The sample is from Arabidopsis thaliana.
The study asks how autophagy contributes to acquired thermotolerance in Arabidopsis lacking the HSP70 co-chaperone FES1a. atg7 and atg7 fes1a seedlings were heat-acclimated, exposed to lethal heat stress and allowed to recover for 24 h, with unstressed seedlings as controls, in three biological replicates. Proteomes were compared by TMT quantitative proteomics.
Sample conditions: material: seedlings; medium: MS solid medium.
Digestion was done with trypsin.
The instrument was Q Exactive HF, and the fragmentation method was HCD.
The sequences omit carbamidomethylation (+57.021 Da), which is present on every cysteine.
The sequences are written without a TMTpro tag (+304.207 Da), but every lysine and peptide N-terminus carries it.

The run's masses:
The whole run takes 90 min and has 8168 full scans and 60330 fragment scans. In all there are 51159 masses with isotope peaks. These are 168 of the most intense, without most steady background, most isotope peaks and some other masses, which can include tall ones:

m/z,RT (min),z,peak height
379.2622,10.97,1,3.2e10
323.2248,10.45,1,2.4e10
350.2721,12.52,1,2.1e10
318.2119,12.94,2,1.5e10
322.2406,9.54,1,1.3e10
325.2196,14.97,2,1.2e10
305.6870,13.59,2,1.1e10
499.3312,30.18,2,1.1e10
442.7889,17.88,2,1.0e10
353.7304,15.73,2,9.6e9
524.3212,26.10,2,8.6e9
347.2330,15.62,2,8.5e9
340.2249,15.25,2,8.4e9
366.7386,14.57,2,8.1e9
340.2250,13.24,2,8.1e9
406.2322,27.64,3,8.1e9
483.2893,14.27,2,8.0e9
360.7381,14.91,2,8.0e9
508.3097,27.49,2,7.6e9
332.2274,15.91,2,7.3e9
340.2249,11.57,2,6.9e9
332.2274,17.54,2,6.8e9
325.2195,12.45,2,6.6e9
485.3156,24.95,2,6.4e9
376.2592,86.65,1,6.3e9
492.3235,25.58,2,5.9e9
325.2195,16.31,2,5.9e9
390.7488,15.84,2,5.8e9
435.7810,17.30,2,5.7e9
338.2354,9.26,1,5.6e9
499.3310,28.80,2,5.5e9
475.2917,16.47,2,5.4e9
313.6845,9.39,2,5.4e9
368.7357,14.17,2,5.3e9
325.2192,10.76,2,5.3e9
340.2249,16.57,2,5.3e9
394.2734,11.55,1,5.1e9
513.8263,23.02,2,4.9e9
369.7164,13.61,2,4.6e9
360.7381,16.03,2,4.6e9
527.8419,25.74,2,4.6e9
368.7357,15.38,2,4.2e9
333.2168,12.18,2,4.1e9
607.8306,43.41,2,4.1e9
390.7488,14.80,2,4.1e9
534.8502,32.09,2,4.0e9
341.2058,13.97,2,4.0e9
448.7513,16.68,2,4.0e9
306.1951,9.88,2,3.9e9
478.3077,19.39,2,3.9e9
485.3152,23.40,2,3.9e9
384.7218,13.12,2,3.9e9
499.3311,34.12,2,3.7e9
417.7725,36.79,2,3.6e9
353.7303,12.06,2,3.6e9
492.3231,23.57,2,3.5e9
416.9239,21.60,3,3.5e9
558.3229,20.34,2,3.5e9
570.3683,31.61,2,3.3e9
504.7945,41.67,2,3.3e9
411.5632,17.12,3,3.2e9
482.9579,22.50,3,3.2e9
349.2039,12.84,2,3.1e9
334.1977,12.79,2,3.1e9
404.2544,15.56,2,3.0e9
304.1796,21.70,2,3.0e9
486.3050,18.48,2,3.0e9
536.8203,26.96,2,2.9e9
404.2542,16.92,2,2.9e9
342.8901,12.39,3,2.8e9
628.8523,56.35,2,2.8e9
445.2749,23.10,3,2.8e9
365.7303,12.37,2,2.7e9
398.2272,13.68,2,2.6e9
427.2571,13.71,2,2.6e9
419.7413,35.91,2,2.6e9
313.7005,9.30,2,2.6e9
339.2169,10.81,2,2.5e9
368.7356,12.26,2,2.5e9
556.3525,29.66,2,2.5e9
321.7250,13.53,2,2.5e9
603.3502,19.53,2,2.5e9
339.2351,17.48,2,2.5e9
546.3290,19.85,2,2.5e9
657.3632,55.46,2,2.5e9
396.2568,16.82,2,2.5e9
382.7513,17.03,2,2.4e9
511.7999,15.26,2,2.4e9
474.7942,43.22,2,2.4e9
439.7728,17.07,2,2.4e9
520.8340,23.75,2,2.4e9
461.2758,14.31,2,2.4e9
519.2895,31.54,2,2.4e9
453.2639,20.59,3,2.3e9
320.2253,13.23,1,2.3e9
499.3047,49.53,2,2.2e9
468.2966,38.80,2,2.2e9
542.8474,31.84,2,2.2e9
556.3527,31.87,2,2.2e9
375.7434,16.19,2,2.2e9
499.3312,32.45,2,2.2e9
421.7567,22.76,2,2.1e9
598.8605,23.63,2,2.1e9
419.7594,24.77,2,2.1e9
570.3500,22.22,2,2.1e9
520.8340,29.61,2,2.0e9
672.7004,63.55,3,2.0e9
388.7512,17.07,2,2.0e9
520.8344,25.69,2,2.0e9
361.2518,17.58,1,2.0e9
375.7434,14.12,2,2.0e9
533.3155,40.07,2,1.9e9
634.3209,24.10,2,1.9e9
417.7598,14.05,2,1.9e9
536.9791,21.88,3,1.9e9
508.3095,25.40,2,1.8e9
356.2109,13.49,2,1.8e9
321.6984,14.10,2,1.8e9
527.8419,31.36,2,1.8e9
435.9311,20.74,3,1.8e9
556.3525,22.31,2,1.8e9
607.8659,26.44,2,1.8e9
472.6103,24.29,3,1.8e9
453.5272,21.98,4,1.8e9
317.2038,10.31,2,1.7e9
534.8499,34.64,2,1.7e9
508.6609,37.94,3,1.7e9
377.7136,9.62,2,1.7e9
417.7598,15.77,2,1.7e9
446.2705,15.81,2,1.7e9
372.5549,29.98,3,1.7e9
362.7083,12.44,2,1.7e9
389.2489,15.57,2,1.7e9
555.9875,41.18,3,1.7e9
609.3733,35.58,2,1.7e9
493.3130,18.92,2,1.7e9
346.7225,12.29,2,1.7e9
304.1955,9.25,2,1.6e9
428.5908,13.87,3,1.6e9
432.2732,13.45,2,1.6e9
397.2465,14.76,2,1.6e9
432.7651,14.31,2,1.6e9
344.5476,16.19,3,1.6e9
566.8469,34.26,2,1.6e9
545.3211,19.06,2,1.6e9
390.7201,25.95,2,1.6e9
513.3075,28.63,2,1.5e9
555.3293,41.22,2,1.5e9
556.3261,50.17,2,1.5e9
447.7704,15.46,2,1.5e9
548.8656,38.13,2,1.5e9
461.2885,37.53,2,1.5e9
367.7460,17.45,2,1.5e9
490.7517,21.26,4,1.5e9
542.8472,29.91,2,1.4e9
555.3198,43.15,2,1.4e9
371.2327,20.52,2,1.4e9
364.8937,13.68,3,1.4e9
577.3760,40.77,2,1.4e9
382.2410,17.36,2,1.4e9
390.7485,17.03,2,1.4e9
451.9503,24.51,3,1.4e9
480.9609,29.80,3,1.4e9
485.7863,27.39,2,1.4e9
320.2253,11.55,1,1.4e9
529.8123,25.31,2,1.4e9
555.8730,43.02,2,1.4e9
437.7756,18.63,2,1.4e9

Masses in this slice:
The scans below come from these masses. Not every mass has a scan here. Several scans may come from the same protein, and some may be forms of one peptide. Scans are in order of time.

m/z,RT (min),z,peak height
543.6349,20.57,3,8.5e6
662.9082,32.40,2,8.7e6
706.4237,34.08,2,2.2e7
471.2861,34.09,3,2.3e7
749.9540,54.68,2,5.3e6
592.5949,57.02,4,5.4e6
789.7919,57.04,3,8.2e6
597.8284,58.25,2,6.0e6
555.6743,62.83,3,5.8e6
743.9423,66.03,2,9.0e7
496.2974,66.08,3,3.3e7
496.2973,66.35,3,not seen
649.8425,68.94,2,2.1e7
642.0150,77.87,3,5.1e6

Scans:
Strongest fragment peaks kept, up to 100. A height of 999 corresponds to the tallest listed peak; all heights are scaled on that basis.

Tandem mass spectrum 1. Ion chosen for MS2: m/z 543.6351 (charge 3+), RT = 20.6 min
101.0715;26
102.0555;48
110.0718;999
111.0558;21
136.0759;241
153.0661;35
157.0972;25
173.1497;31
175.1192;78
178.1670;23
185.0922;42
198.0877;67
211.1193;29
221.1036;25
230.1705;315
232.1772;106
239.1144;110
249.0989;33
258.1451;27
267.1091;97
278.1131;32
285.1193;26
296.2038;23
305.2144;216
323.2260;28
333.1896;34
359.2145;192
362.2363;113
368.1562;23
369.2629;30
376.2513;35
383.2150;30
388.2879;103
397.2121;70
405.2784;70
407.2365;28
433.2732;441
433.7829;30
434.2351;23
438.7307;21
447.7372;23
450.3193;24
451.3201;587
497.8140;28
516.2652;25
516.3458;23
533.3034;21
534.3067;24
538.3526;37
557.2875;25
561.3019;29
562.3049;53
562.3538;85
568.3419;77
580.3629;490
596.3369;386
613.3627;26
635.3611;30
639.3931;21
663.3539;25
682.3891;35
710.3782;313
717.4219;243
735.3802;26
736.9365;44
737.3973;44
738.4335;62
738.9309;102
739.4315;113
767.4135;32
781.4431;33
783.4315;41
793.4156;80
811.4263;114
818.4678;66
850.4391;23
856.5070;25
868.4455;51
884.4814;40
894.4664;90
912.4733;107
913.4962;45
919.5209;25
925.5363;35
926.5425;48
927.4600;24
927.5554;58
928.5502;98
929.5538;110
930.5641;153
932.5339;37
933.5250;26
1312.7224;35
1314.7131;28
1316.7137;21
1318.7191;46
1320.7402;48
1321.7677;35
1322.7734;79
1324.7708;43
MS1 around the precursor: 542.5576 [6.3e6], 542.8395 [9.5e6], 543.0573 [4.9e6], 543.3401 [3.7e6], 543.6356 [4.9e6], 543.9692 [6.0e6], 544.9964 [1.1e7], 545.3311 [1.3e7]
Peak identities: y1+ 451.3201; y2+ 580.3629; y3+ 717.4219; y3++ 359.2145; y4+ 818.4678; y5+ 919.5209; b1+ 362.2363; b2+ 433.2732; b3+ 596.3369; b4+ 710.3782; b5+ 811.4263; b6+ 912.4733; y2-H2O+ 562.3538; b5-H2O+ 793.4156; b6-H2O+ 894.4664; b7-H2O++ 516.2652; a2+ 405.2784; a3+ 568.3419; a4+ 682.3891; a5+ 783.4315; a6+ 884.4814; int. TH-CO 211.1193; int. TH-H2O 221.1036; int. TH 239.1144; int. HE-H2O 249.0989; int. HE 267.1091; int. YN 278.1131; int. THE 368.1562; imm. E 102.0555; imm. H 110.0718; imm. Y 136.0759; whole tag 305.2144
First choice: GAYNTTHEK - very high
Source protein: Reticulon-like protein B13 (RTNLB13, O64837)

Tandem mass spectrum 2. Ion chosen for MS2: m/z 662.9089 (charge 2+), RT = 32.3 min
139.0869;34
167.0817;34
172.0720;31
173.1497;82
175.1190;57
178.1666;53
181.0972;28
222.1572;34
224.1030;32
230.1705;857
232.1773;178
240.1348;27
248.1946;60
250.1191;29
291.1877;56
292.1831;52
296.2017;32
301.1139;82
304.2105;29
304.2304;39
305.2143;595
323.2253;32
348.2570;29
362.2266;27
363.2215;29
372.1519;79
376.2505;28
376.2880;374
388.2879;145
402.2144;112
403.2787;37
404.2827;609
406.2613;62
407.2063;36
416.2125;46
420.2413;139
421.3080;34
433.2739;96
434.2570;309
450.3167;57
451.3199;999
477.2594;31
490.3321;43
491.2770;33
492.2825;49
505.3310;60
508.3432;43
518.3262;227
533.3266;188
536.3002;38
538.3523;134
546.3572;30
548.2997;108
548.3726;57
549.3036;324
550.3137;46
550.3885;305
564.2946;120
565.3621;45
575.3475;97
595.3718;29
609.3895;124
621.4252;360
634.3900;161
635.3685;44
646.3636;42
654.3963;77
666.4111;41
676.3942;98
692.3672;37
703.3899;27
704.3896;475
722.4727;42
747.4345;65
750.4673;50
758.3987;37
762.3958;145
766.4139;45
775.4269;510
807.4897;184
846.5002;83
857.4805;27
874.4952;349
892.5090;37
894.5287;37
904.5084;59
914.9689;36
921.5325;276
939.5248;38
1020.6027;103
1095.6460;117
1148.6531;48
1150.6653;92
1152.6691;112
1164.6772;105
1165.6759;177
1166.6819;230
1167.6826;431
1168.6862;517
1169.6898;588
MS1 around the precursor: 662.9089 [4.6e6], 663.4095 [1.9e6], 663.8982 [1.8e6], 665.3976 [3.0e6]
Peak identities: y1+ 451.3199; y2+ 550.3885; y3+ 621.4252; y4+ 750.4673; y5+ 807.4897; y6+ 921.5325; b1+ 404.2827; b2+ 518.3262; b3+ 575.3475; b4+ 704.3896; b5+ 775.4269; b6+ 874.4952; y6-NH3+ 904.5084; b5-NH3+ 758.3987; a1+ 376.2880; a2+ 490.3321; a4+ 676.3942; a5+ 747.4345; a6+ 846.5002; precursor-NH3++ 654.3963; int. NGE 301.1139; int. NGEA 372.1519; whole tag 305.2143
First choice: VNGEAVK - very high
Source protein: DEAD-box ATP-dependent RNA helicase 56 (RH56, Q9LFN6)

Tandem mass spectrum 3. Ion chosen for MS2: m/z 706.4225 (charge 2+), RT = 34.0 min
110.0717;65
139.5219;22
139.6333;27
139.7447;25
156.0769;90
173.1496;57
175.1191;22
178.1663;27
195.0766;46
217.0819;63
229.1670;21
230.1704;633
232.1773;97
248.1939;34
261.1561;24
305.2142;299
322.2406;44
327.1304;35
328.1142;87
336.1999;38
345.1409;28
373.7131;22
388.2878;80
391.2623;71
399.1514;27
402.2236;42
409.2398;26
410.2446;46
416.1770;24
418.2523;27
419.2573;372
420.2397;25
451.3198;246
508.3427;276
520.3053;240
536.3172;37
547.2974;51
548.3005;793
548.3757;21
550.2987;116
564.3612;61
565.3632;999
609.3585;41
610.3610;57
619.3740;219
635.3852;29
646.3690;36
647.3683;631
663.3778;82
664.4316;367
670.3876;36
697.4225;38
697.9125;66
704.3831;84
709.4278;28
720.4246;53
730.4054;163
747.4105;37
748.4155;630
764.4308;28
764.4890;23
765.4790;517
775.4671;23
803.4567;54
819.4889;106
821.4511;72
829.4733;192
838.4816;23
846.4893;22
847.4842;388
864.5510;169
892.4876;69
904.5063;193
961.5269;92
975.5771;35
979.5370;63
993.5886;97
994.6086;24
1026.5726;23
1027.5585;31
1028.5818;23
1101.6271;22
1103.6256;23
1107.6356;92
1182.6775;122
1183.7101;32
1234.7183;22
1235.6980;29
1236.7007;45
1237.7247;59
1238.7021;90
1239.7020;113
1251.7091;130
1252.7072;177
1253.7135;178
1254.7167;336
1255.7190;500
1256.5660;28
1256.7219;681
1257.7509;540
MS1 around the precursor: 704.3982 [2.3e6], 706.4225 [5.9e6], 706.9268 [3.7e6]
Peak identities: y1+ 451.3198; y2+ 508.3427; y3+ 565.3632; y4+ 664.4316; y5+ 765.4790; y6+ 864.5510; y7+ 993.5886; b1+ 419.2573; b2+ 548.3005; b3+ 647.3683; b4+ 748.4155; b5+ 847.4842; b6+ 904.5063; b7+ 961.5269; y7-H2O+ 975.5771; b4-H2O+ 730.4054; b5-H2O+ 829.4733; a1+ 391.2623; a2+ 520.3053; a3+ 619.3740; a4+ 720.4246; a5+ 819.4889; precursor-H2O++ 697.4225; precursor-NH3++ 697.9125; whole tag 305.2142
First choice: NEVTVGGK - very high
Source protein: Early nodulin-like protein 14 (ENODL14, Q9SK27) (or a close relative)

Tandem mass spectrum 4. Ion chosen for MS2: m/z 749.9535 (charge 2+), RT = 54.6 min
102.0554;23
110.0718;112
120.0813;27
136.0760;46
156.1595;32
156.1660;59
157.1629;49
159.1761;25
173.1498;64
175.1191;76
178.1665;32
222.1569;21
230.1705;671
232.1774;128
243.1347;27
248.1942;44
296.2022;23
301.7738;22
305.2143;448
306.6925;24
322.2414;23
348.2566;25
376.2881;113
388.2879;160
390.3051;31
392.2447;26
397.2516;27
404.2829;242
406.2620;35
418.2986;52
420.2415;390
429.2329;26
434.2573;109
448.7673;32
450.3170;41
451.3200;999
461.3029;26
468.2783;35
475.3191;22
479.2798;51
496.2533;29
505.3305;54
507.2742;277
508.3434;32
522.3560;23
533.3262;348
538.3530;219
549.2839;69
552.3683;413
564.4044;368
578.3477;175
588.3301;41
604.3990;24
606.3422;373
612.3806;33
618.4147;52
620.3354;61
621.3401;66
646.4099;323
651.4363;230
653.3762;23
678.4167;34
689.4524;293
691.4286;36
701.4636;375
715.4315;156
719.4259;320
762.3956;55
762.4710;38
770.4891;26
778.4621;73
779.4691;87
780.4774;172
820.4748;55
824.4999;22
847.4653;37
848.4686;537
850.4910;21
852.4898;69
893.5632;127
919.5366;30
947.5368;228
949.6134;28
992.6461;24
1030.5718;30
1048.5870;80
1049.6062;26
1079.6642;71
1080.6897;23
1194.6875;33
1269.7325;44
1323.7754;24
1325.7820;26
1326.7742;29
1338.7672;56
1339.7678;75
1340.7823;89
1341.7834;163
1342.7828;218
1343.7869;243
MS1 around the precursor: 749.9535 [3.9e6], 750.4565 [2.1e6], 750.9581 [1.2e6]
Peak identities: y1+ 451.3200; y2+ 552.3683; y3+ 651.4363; y4+ 780.4774; y5+ 893.5632; y7+ 1079.6642; b1+ 420.2415; b2+ 507.2742; b3+ 606.3422; b4+ 719.4259; b5+ 848.4686; b6+ 947.5368; b7+ 1048.5870; y4-H2O+ 762.4710; b3-H2O+ 588.3301; b7-H2O+ 1030.5718; a1+ 392.2447; a2+ 479.2798; a3+ 578.3477; a4+ 691.4286; a5+ 820.4748; a6+ 919.5366; int. SVLE 429.2329; imm. E 102.0554; whole tag 305.2143
First choice: DSVLEVTK - very high
Source protein: Early nodulin-like protein 14 (ENODL14, Q9SK27)

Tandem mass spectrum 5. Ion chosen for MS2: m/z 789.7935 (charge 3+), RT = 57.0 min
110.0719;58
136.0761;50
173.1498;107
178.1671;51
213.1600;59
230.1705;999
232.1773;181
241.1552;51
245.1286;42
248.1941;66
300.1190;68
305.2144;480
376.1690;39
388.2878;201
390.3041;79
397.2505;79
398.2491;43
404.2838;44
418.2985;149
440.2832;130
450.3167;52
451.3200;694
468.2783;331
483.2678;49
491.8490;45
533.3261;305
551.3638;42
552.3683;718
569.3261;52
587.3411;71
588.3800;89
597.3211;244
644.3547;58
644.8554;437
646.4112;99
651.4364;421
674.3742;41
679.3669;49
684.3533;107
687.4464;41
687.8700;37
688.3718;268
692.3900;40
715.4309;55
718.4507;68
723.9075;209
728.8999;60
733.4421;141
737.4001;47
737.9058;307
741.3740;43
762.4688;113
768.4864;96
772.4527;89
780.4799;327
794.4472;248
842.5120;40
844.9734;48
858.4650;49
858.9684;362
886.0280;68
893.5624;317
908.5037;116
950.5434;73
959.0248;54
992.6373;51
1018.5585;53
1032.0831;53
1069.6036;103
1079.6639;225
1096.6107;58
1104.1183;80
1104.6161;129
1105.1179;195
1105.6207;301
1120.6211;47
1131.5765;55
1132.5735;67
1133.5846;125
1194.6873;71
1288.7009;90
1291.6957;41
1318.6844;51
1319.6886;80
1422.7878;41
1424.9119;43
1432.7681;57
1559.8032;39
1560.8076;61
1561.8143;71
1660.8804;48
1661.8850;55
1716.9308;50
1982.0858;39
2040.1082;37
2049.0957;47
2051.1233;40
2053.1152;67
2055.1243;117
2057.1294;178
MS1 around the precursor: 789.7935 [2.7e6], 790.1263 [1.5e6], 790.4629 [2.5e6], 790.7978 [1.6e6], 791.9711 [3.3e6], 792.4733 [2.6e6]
Compared with scan 4, the neutral mass is about 868.47 Da heavier. Recurring here: scan 4's y1+, y2+, y3+, y4+, y5+ and y7+. Moved by the same mass: scan 4's b1+ to 1288.7009 (b6+ here), b5+ to 1716.9308 (b10+ here).
Peak identities: y1+ 451.3200; y2+ 552.3683; y3+ 651.4364; y4+ 780.4799; y5+ 893.5624; y6+ 992.6373; y7+ 1079.6639; y8+ 1194.6873; y10++ 842.5120; y11++ 886.0280; y12++ 950.5434; b1+ 468.2783; b2+ 597.3211; b3+ 684.3533; b4+ 741.3740; b5++ 587.3411; b6+ 1288.7009; b6++ 644.8554; b7++ 688.3718; b8++ 737.9058; b9++ 794.4472; b10+ 1716.9308; b10++ 858.9684; b11++ 908.5037; b12++ 959.0248; y4-H2O+ 762.4688; b7-H2O++ 679.3669; b8-H2O++ 728.8999; a1+ 440.2832; a2+ 569.3261; int. VL 213.1600; int. SGKD 692.3900; imm. Y 136.0761; whole tag 305.2144
First choice: YESGKDSVLEVTK - very high
Source protein: Early nodulin-like protein 14 (ENODL14, Q9SK27)

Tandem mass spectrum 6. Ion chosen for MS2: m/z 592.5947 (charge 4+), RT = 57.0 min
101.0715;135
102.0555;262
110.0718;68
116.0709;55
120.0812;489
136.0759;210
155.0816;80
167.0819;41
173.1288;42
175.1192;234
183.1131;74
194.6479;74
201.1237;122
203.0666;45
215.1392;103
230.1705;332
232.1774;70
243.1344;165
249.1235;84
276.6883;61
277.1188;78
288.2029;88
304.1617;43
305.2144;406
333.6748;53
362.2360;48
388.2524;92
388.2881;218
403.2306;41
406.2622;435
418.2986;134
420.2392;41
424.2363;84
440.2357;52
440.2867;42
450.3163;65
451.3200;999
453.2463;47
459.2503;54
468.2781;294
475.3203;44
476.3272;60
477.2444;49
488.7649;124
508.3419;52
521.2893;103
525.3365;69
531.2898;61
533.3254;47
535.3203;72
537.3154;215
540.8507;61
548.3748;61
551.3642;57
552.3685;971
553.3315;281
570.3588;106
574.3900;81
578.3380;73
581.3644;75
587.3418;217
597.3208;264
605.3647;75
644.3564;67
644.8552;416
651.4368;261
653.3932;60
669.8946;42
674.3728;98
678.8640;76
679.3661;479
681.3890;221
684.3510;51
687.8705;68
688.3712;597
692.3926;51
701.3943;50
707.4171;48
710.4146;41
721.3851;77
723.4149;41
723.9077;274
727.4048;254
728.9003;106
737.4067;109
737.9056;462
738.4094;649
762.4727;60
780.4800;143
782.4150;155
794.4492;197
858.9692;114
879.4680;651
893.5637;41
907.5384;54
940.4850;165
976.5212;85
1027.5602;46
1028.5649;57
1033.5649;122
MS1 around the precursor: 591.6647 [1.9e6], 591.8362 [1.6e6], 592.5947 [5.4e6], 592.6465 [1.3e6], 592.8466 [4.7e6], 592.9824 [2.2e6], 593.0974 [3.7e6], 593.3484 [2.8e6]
Same neutral mass as scan 5, in a different charge state and at about the same time. Shared peaks include that scan's b8++, b9++, b10++, y1+, y2+, y3+, y4+ and y5+.
Peak identities: y1+ 451.3200; y2+ 552.3685; y2++ 276.6883; y3+ 651.4368; y4+ 780.4800; y5+ 893.5637; b1+ 468.2781; b2+ 597.3208; b3+ 684.3510; b5++ 587.3418; b6++ 644.8552; b7++ 688.3712; b8++ 737.9056; b9++ 794.4492; b10++ 858.9692; y4-H2O+ 762.4727; b5-H2O++ 578.3380; b7-H2O++ 679.3661; b8-H2O++ 728.9003; a1+ 440.2867; int. SGKD 692.3926; imm. E 102.0555; imm. Y 136.0759; whole tag 305.2144; b8++ 13C 738.4094
First choice: YESGKDSVLEVTK - very high
Source protein: Early nodulin-like protein 14 (ENODL14, Q9SK27)

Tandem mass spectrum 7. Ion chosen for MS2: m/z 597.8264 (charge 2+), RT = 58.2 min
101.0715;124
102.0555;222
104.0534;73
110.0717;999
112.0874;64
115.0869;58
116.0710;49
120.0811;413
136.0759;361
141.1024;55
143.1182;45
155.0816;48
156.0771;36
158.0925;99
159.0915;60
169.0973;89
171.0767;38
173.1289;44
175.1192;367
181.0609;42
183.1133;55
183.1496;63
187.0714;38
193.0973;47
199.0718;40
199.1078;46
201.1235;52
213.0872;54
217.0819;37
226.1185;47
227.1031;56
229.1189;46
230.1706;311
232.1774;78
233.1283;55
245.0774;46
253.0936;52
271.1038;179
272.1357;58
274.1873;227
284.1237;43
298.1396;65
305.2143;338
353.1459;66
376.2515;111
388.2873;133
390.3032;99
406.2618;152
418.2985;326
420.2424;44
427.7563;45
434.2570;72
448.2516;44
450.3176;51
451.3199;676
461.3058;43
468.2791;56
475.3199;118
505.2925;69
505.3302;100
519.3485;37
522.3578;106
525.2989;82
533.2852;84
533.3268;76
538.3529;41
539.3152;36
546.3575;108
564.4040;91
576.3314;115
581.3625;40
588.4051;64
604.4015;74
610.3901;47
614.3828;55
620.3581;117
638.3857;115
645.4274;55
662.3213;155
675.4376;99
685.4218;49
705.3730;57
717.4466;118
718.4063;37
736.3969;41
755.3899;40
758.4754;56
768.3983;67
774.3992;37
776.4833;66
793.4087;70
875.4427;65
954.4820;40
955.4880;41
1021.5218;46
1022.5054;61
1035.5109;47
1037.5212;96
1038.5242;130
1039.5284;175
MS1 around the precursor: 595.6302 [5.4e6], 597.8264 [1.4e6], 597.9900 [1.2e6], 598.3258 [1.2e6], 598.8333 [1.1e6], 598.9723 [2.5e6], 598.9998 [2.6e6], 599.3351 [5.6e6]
Peak identities: y1+ 175.1192; y4+ 533.2852; y5+ 662.3213; b1+ 418.2985; b2+ 533.3268; b4+ 793.4087; y1-NH3+ 158.0925; y2-NH3+ 272.1357; a1+ 390.3032; a2+ 505.3302; imm. E 102.0555; imm. M 104.0534; imm. R-NH3 112.0874; whole tag 305.2143
First choice: LDEMLNR - moderate
Source protein: Adenylate kinase 3 (ADK2, Q9FK35), if the peptide is right

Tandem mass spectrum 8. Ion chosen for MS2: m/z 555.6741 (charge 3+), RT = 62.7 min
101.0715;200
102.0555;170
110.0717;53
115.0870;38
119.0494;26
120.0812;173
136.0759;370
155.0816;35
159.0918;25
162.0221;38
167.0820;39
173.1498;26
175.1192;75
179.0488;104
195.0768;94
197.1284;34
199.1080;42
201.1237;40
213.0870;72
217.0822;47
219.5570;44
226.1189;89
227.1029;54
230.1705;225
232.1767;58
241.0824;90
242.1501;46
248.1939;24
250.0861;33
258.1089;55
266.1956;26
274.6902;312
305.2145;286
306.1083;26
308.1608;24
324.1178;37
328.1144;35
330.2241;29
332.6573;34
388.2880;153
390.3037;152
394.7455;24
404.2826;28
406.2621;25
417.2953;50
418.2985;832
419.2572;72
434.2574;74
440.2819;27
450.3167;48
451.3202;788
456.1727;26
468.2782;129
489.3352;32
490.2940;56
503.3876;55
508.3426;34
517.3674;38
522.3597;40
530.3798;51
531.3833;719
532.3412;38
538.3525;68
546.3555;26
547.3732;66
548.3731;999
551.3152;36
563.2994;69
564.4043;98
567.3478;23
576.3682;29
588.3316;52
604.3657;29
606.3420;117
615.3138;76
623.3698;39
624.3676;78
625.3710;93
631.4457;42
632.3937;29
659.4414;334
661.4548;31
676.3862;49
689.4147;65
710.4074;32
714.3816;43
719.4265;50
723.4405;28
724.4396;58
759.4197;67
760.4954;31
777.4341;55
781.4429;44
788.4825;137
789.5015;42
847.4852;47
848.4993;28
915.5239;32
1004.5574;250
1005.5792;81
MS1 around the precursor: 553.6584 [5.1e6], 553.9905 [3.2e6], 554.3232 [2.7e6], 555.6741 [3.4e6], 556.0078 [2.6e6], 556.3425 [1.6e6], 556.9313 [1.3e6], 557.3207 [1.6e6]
Peak identities: y1+ 451.3202; y2+ 548.3731; y2++ 274.6902; y3+ 661.4548; y8++ 624.3676; b1+ 418.2985; b2+ 531.3833; b3+ 659.4414; b4+ 788.4825; b6+ 1004.5574; a1+ 390.3037; a2+ 503.3876; a3+ 631.4457; int. TD 217.0822; int. IQ 242.1501; int. QE 258.1089; imm. Q 101.0715; imm. E 102.0555; whole tag 305.2145
First choice: LIQETDLPK - very high
Source protein: hypothetical protein (AT9943_LOCUS11541, A0A7G2EM03)

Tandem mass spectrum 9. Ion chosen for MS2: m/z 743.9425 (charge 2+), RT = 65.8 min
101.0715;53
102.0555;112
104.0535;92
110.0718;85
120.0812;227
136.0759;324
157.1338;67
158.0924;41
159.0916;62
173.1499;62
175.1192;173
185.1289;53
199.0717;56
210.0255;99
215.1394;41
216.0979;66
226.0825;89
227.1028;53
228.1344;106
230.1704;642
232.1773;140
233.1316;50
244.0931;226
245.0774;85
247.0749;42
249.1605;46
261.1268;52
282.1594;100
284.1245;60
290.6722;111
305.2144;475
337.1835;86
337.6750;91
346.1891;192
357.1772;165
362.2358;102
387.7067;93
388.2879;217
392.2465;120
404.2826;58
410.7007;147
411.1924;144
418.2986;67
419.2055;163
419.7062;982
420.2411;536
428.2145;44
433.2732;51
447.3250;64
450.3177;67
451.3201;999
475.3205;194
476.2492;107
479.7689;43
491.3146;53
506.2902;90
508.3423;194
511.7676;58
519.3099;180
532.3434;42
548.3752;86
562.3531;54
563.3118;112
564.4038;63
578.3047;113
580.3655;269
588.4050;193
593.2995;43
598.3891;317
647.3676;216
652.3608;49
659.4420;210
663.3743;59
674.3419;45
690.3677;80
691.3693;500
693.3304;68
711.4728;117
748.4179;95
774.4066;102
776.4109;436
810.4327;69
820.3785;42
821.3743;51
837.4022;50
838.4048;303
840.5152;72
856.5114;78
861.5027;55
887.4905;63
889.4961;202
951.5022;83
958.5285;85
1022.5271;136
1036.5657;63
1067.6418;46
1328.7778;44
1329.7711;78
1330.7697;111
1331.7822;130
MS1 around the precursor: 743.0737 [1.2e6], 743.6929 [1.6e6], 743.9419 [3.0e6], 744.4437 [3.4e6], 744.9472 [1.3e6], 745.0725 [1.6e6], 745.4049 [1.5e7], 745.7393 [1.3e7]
Peak identities: y1+ 451.3201; y2+ 598.3891; y3+ 711.4728; y4+ 840.5152; y6+ 1067.6418; b1+ 420.2411; b2+ 519.3099; b3+ 647.3676; b4+ 776.4109; b5+ 889.4961; b6+ 1036.5657; a1+ 392.2465; a2+ 491.3146; a4+ 748.4179; a5+ 861.5027; int. VQE 357.1772; imm. Q 101.0715; imm. E 102.0555; imm. F 120.0812; whole tag 305.2144
First choice: DVQEIFK - very high
Source protein: DEAD-box ATP-dependent RNA helicase 56 (RH56, Q9LFN6)

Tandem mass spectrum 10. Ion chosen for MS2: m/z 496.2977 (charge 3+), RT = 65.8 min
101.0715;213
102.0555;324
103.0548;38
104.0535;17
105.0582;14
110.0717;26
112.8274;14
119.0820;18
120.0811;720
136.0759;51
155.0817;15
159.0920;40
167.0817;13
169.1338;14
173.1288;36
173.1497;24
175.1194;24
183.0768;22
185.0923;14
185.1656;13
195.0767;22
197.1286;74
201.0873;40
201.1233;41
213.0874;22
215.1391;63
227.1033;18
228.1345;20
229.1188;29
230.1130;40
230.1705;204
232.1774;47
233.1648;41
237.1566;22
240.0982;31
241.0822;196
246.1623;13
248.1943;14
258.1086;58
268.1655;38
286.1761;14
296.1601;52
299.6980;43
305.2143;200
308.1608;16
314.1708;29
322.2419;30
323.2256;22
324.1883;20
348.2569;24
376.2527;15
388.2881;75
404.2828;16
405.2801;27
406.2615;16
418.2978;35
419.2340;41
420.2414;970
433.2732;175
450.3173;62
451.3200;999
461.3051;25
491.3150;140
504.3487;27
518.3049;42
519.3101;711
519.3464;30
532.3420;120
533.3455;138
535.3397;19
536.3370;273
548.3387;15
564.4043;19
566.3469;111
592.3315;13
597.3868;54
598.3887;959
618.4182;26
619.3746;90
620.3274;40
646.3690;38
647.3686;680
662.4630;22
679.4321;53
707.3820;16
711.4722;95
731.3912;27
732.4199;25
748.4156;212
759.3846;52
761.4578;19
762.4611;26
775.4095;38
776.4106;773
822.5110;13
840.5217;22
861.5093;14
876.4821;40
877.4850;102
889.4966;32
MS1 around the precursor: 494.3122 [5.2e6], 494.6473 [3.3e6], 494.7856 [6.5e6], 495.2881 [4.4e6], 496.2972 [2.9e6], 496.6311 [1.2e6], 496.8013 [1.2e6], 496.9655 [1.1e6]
The same neutral mass as scan 9, at another charge and at about the same time. The peaks in common include that scan's b2+, b3+, b4+, b5+, y1+, y2+, y3+ and y4+.
Peak identities: y1+ 451.3200; y2+ 598.3887; y2++ 299.6980; y3+ 711.4722; y4+ 840.5217; b1+ 420.2414; b2+ 519.3101; b3+ 647.3686; b4+ 776.4106; b5+ 889.4966; y4-H2O+ 822.5110; b4-NH3+ 759.3846; a2+ 491.3150; a3+ 619.3746; a4+ 748.4156; int. VQ 228.1345; int. QE-CO 230.1130; int. QE-H2O 240.0982; int. QE 258.1086; imm. Q 101.0715; imm. E 102.0555; imm. F 120.0811; whole tag 305.2143
First choice: DVQEIFK - very high
Source protein: DEAD-box ATP-dependent RNA helicase 56 (RH56, Q9LFN6)

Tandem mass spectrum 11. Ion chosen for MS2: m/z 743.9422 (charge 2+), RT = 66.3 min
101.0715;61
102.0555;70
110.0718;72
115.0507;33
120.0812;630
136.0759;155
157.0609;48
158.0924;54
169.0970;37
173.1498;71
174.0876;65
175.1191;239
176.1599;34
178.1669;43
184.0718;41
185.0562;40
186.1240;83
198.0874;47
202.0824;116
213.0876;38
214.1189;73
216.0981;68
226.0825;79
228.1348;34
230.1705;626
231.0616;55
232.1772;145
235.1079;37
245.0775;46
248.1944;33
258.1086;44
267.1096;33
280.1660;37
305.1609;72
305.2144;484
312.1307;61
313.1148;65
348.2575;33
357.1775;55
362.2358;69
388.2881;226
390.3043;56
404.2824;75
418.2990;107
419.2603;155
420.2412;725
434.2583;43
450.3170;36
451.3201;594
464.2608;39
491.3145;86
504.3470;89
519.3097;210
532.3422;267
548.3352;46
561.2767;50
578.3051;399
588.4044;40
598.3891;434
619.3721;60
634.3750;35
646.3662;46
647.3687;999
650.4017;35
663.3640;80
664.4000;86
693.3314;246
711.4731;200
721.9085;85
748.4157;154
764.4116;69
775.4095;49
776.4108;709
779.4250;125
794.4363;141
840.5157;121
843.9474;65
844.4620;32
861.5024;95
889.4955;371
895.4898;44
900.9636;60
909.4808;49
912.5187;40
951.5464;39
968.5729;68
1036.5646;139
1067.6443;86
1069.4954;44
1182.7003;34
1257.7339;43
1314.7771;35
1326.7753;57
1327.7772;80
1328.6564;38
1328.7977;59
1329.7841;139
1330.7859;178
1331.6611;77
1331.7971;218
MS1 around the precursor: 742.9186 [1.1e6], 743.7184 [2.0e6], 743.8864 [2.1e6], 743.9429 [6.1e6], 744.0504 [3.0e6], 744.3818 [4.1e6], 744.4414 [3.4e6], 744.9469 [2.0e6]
Same precursor as scan 9. The peaks in common include that scan's b4+, b5+, b6+, y1+, y2+, y3+, y4+ and y6+.
Peak identities: y1+ 451.3201; y2+ 598.3891; y3+ 711.4731; y4+ 840.5157; y5+ 968.5729; y6+ 1067.6443; b1+ 420.2412; b2+ 519.3097; b3+ 647.3687; b4+ 776.4108; b5+ 889.4955; b6+ 1036.5646; y5-NH3+ 951.5464; a2+ 491.3145; a3+ 619.3721; a4+ 748.4157; a5+ 861.5024; int. VQ 228.1348; int. QE 258.1086; int. VQE 357.1775; imm. Q 101.0715; imm. E 102.0555; imm. F 120.0812; whole tag 305.2144
First choice: DVQEIFK - very high
Source protein: DEAD-box ATP-dependent RNA helicase 56 (RH56, Q9LFN6)

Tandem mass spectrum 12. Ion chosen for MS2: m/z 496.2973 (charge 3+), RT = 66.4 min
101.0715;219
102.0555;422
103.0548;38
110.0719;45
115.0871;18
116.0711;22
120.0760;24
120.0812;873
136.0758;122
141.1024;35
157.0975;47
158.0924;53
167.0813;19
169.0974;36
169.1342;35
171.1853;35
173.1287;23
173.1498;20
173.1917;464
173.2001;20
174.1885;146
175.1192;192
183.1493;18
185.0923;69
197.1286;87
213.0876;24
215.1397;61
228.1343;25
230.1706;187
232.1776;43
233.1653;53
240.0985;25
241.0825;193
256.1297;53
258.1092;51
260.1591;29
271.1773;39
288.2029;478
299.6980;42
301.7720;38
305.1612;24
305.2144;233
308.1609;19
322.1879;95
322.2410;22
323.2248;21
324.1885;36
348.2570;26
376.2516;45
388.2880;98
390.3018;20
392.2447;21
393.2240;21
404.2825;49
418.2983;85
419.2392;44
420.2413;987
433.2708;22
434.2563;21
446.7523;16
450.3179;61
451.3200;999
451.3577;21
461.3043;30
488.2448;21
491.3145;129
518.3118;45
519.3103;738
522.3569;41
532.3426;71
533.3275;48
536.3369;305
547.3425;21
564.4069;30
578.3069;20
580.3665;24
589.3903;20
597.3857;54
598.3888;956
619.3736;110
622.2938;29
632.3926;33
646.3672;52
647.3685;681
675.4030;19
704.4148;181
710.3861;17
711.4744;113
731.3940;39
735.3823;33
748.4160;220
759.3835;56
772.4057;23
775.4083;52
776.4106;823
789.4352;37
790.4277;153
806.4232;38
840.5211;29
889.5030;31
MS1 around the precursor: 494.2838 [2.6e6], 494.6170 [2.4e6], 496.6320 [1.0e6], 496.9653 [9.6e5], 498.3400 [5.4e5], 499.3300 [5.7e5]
Same neutral mass as scan 11, at another charge and at about the same time. Shared peaks include that scan's b2+, b3+, b4+, b5+, y1+, y2+, y3+ and y4+.
Peak identities: y1+ 451.3200; y2+ 598.3888; y2++ 299.6980; y3+ 711.4744; y4+ 840.5211; b1+ 420.2413; b2+ 519.3103; b3+ 647.3685; b4+ 776.4106; b5+ 889.5030; b4-NH3+ 759.3835; a1+ 392.2447; a2+ 491.3145; a3+ 619.3736; a4+ 748.4160; int. VQ 228.1343; int. QE-H2O 240.0985; int. QE 258.1092; imm. Q 101.0715; imm. E 102.0555; imm. F 120.0812; whole tag 305.2144
First choice: DVQEIFK - very high
Source protein: DEAD-box ATP-dependent RNA helicase 56 (RH56, Q9LFN6)

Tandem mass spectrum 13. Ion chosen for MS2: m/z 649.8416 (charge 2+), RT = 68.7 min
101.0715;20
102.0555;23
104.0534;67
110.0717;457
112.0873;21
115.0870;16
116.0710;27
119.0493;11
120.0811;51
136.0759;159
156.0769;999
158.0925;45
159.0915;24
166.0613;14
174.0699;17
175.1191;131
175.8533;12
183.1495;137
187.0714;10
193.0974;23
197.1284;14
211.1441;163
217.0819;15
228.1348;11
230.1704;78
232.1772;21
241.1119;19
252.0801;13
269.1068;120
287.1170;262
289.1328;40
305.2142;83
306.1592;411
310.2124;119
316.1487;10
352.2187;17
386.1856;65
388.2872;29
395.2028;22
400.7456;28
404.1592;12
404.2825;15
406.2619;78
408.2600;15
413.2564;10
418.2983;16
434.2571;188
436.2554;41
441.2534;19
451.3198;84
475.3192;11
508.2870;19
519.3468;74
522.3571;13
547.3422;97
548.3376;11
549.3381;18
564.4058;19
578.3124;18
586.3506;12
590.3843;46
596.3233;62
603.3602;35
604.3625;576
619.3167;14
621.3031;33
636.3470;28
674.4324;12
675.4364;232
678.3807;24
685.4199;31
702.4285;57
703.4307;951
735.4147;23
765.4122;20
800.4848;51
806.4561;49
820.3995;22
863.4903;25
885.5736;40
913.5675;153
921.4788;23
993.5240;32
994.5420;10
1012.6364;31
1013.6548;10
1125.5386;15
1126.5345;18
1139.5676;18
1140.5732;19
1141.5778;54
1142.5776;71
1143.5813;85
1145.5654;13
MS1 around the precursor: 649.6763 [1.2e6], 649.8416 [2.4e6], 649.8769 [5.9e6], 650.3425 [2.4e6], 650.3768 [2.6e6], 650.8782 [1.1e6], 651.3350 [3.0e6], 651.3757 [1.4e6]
Peak identities: y1+ 175.1191; y2+ 306.1592; y5+ 621.3031; b1+ 436.2554; b2+ 549.3381; b3+ 678.3807; b4+ 765.4122; b6+ 993.5240; y1-NH3+ 158.0925; y2-NH3+ 289.1328; y3-NH3+ 404.1592; a1+ 408.2600; imm. E 102.0555; imm. M 104.0534; imm. R-NH3 112.0873; whole tag 305.2142
First choice: MLESLDMR - high
Source protein: DEAD-box ATP-dependent RNA helicase 56 (RH56, Q9LFN6)
Probably co-isolated: TLATDGYDAVQIGYR/3 at m/z 649.68, with y3+ 395.2028; y4+ 508.2870; b2+ 519.3468; b3+ 590.3843; y5+ 636.3470; y6+ 735.4147; b5+ 806.4561; y8+ 921.4788

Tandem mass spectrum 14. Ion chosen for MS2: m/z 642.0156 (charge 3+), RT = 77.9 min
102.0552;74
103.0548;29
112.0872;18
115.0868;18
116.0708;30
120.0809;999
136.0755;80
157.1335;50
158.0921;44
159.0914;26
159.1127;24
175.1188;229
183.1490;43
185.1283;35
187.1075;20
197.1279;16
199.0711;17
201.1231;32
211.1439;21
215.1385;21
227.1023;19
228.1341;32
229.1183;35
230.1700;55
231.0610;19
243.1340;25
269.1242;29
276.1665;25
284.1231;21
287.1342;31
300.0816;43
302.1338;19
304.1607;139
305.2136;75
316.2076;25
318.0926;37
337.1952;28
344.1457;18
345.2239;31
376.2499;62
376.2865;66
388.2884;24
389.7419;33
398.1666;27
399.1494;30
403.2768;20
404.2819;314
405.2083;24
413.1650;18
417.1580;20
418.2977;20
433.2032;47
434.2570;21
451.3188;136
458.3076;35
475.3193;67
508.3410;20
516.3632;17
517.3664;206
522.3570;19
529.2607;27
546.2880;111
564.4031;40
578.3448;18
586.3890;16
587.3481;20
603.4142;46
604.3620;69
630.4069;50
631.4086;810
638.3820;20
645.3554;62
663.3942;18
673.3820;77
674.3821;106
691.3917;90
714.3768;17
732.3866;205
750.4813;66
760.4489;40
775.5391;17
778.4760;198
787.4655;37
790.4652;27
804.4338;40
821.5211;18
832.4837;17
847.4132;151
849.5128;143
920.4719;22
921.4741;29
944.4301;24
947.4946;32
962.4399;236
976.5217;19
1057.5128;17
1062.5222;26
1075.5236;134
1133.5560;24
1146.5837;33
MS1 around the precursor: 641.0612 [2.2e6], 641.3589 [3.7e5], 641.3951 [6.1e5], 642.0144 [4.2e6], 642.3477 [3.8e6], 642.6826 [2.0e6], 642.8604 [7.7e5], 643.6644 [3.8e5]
Peak identities: y1+ 175.1188; y2+ 304.1607; y3+ 433.2032; y4+ 546.2880; y5+ 645.3554; y6+ 732.3866; y7+ 847.4132; y8+ 962.4399; y9+ 1075.5236; b1+ 404.2819; b2+ 517.3664; b3+ 631.4086; b4+ 778.4760; b5+ 849.5128; y1-NH3+ 158.0921; y2-NH3+ 287.1342; y4-NH3+ 529.2607; y6-H2O+ 714.3768; y8-H2O+ 944.4301; y9-H2O+ 1057.5128; b5-NH3+ 832.4837; a1+ 376.2865; a3+ 603.4142; a4+ 750.4813; a5+ 821.5211; int. AI-CO 157.1335; int. SV-CO 159.1127; int. AI 185.1283; int. SV 187.1075; int. ID-CO 201.1231; int. LE-CO 215.1385; int. LN 228.1341; int. ID 229.1183; int. DD 231.0610; int. LE 243.1340; int. DSV-H2O 284.1231; int. DDS-H2O 300.0816; int. DSV 302.1338; int. DDS 318.0926; int. IDD 344.1457; int. DDSV 417.1580; imm. E 102.0552; imm. R-NH3 112.0872; imm. F 120.0809; whole tag 305.2136
First choice: VLNFAIDDSVLEER - very high
Source protein: Adenylate kinase 3 (ADK2, Q9FK35)

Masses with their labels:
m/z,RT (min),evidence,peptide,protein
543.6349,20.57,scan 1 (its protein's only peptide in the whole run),GAYNTTHEK,RTNLB13 (rests on one peptide)
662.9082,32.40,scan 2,VNGEAVK,RH56
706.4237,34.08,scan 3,NEVTVGGK,ENODL14 (or a close relative)
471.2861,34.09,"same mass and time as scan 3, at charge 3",NEVTVGGK,ENODL14 (or a close relative)
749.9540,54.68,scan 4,DSVLEVTK,ENODL14
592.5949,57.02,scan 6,YESGKDSVLEVTK,ENODL14
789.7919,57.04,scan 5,YESGKDSVLEVTK,ENODL14
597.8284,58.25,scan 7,LDEMLNR (uncertain),"ADK2, if the peptide is right"
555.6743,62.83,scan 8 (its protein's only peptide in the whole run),LIQETDLPK,hypothetical protein (A0A7G2EM03) (rests on one peptide)
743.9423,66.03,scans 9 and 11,DVQEIFK,RH56
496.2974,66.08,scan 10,DVQEIFK,RH56
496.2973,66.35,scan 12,DVQEIFK,RH56
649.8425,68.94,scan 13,MLESLDMR,RH56
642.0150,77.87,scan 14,VLNFAIDDSVLEER,ADK2

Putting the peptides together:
- Scans 2, 9, 10, 11, 12 and 13: 3 peptides of DEAD-box ATP-dependent RNA helicase 56 (RH56, Q9LFN6). These scans cover residues 31-37, 202-209 and 211-217 of its 427 residues.
- Scans 3, 4, 5 and 6: 3 peptides of Early nodulin-like protein 14 (ENODL14, Q9SK27). These scans cover residues 29-36 and 69-81 of its 182 residues. 1 of the peptides could also come from a close relative.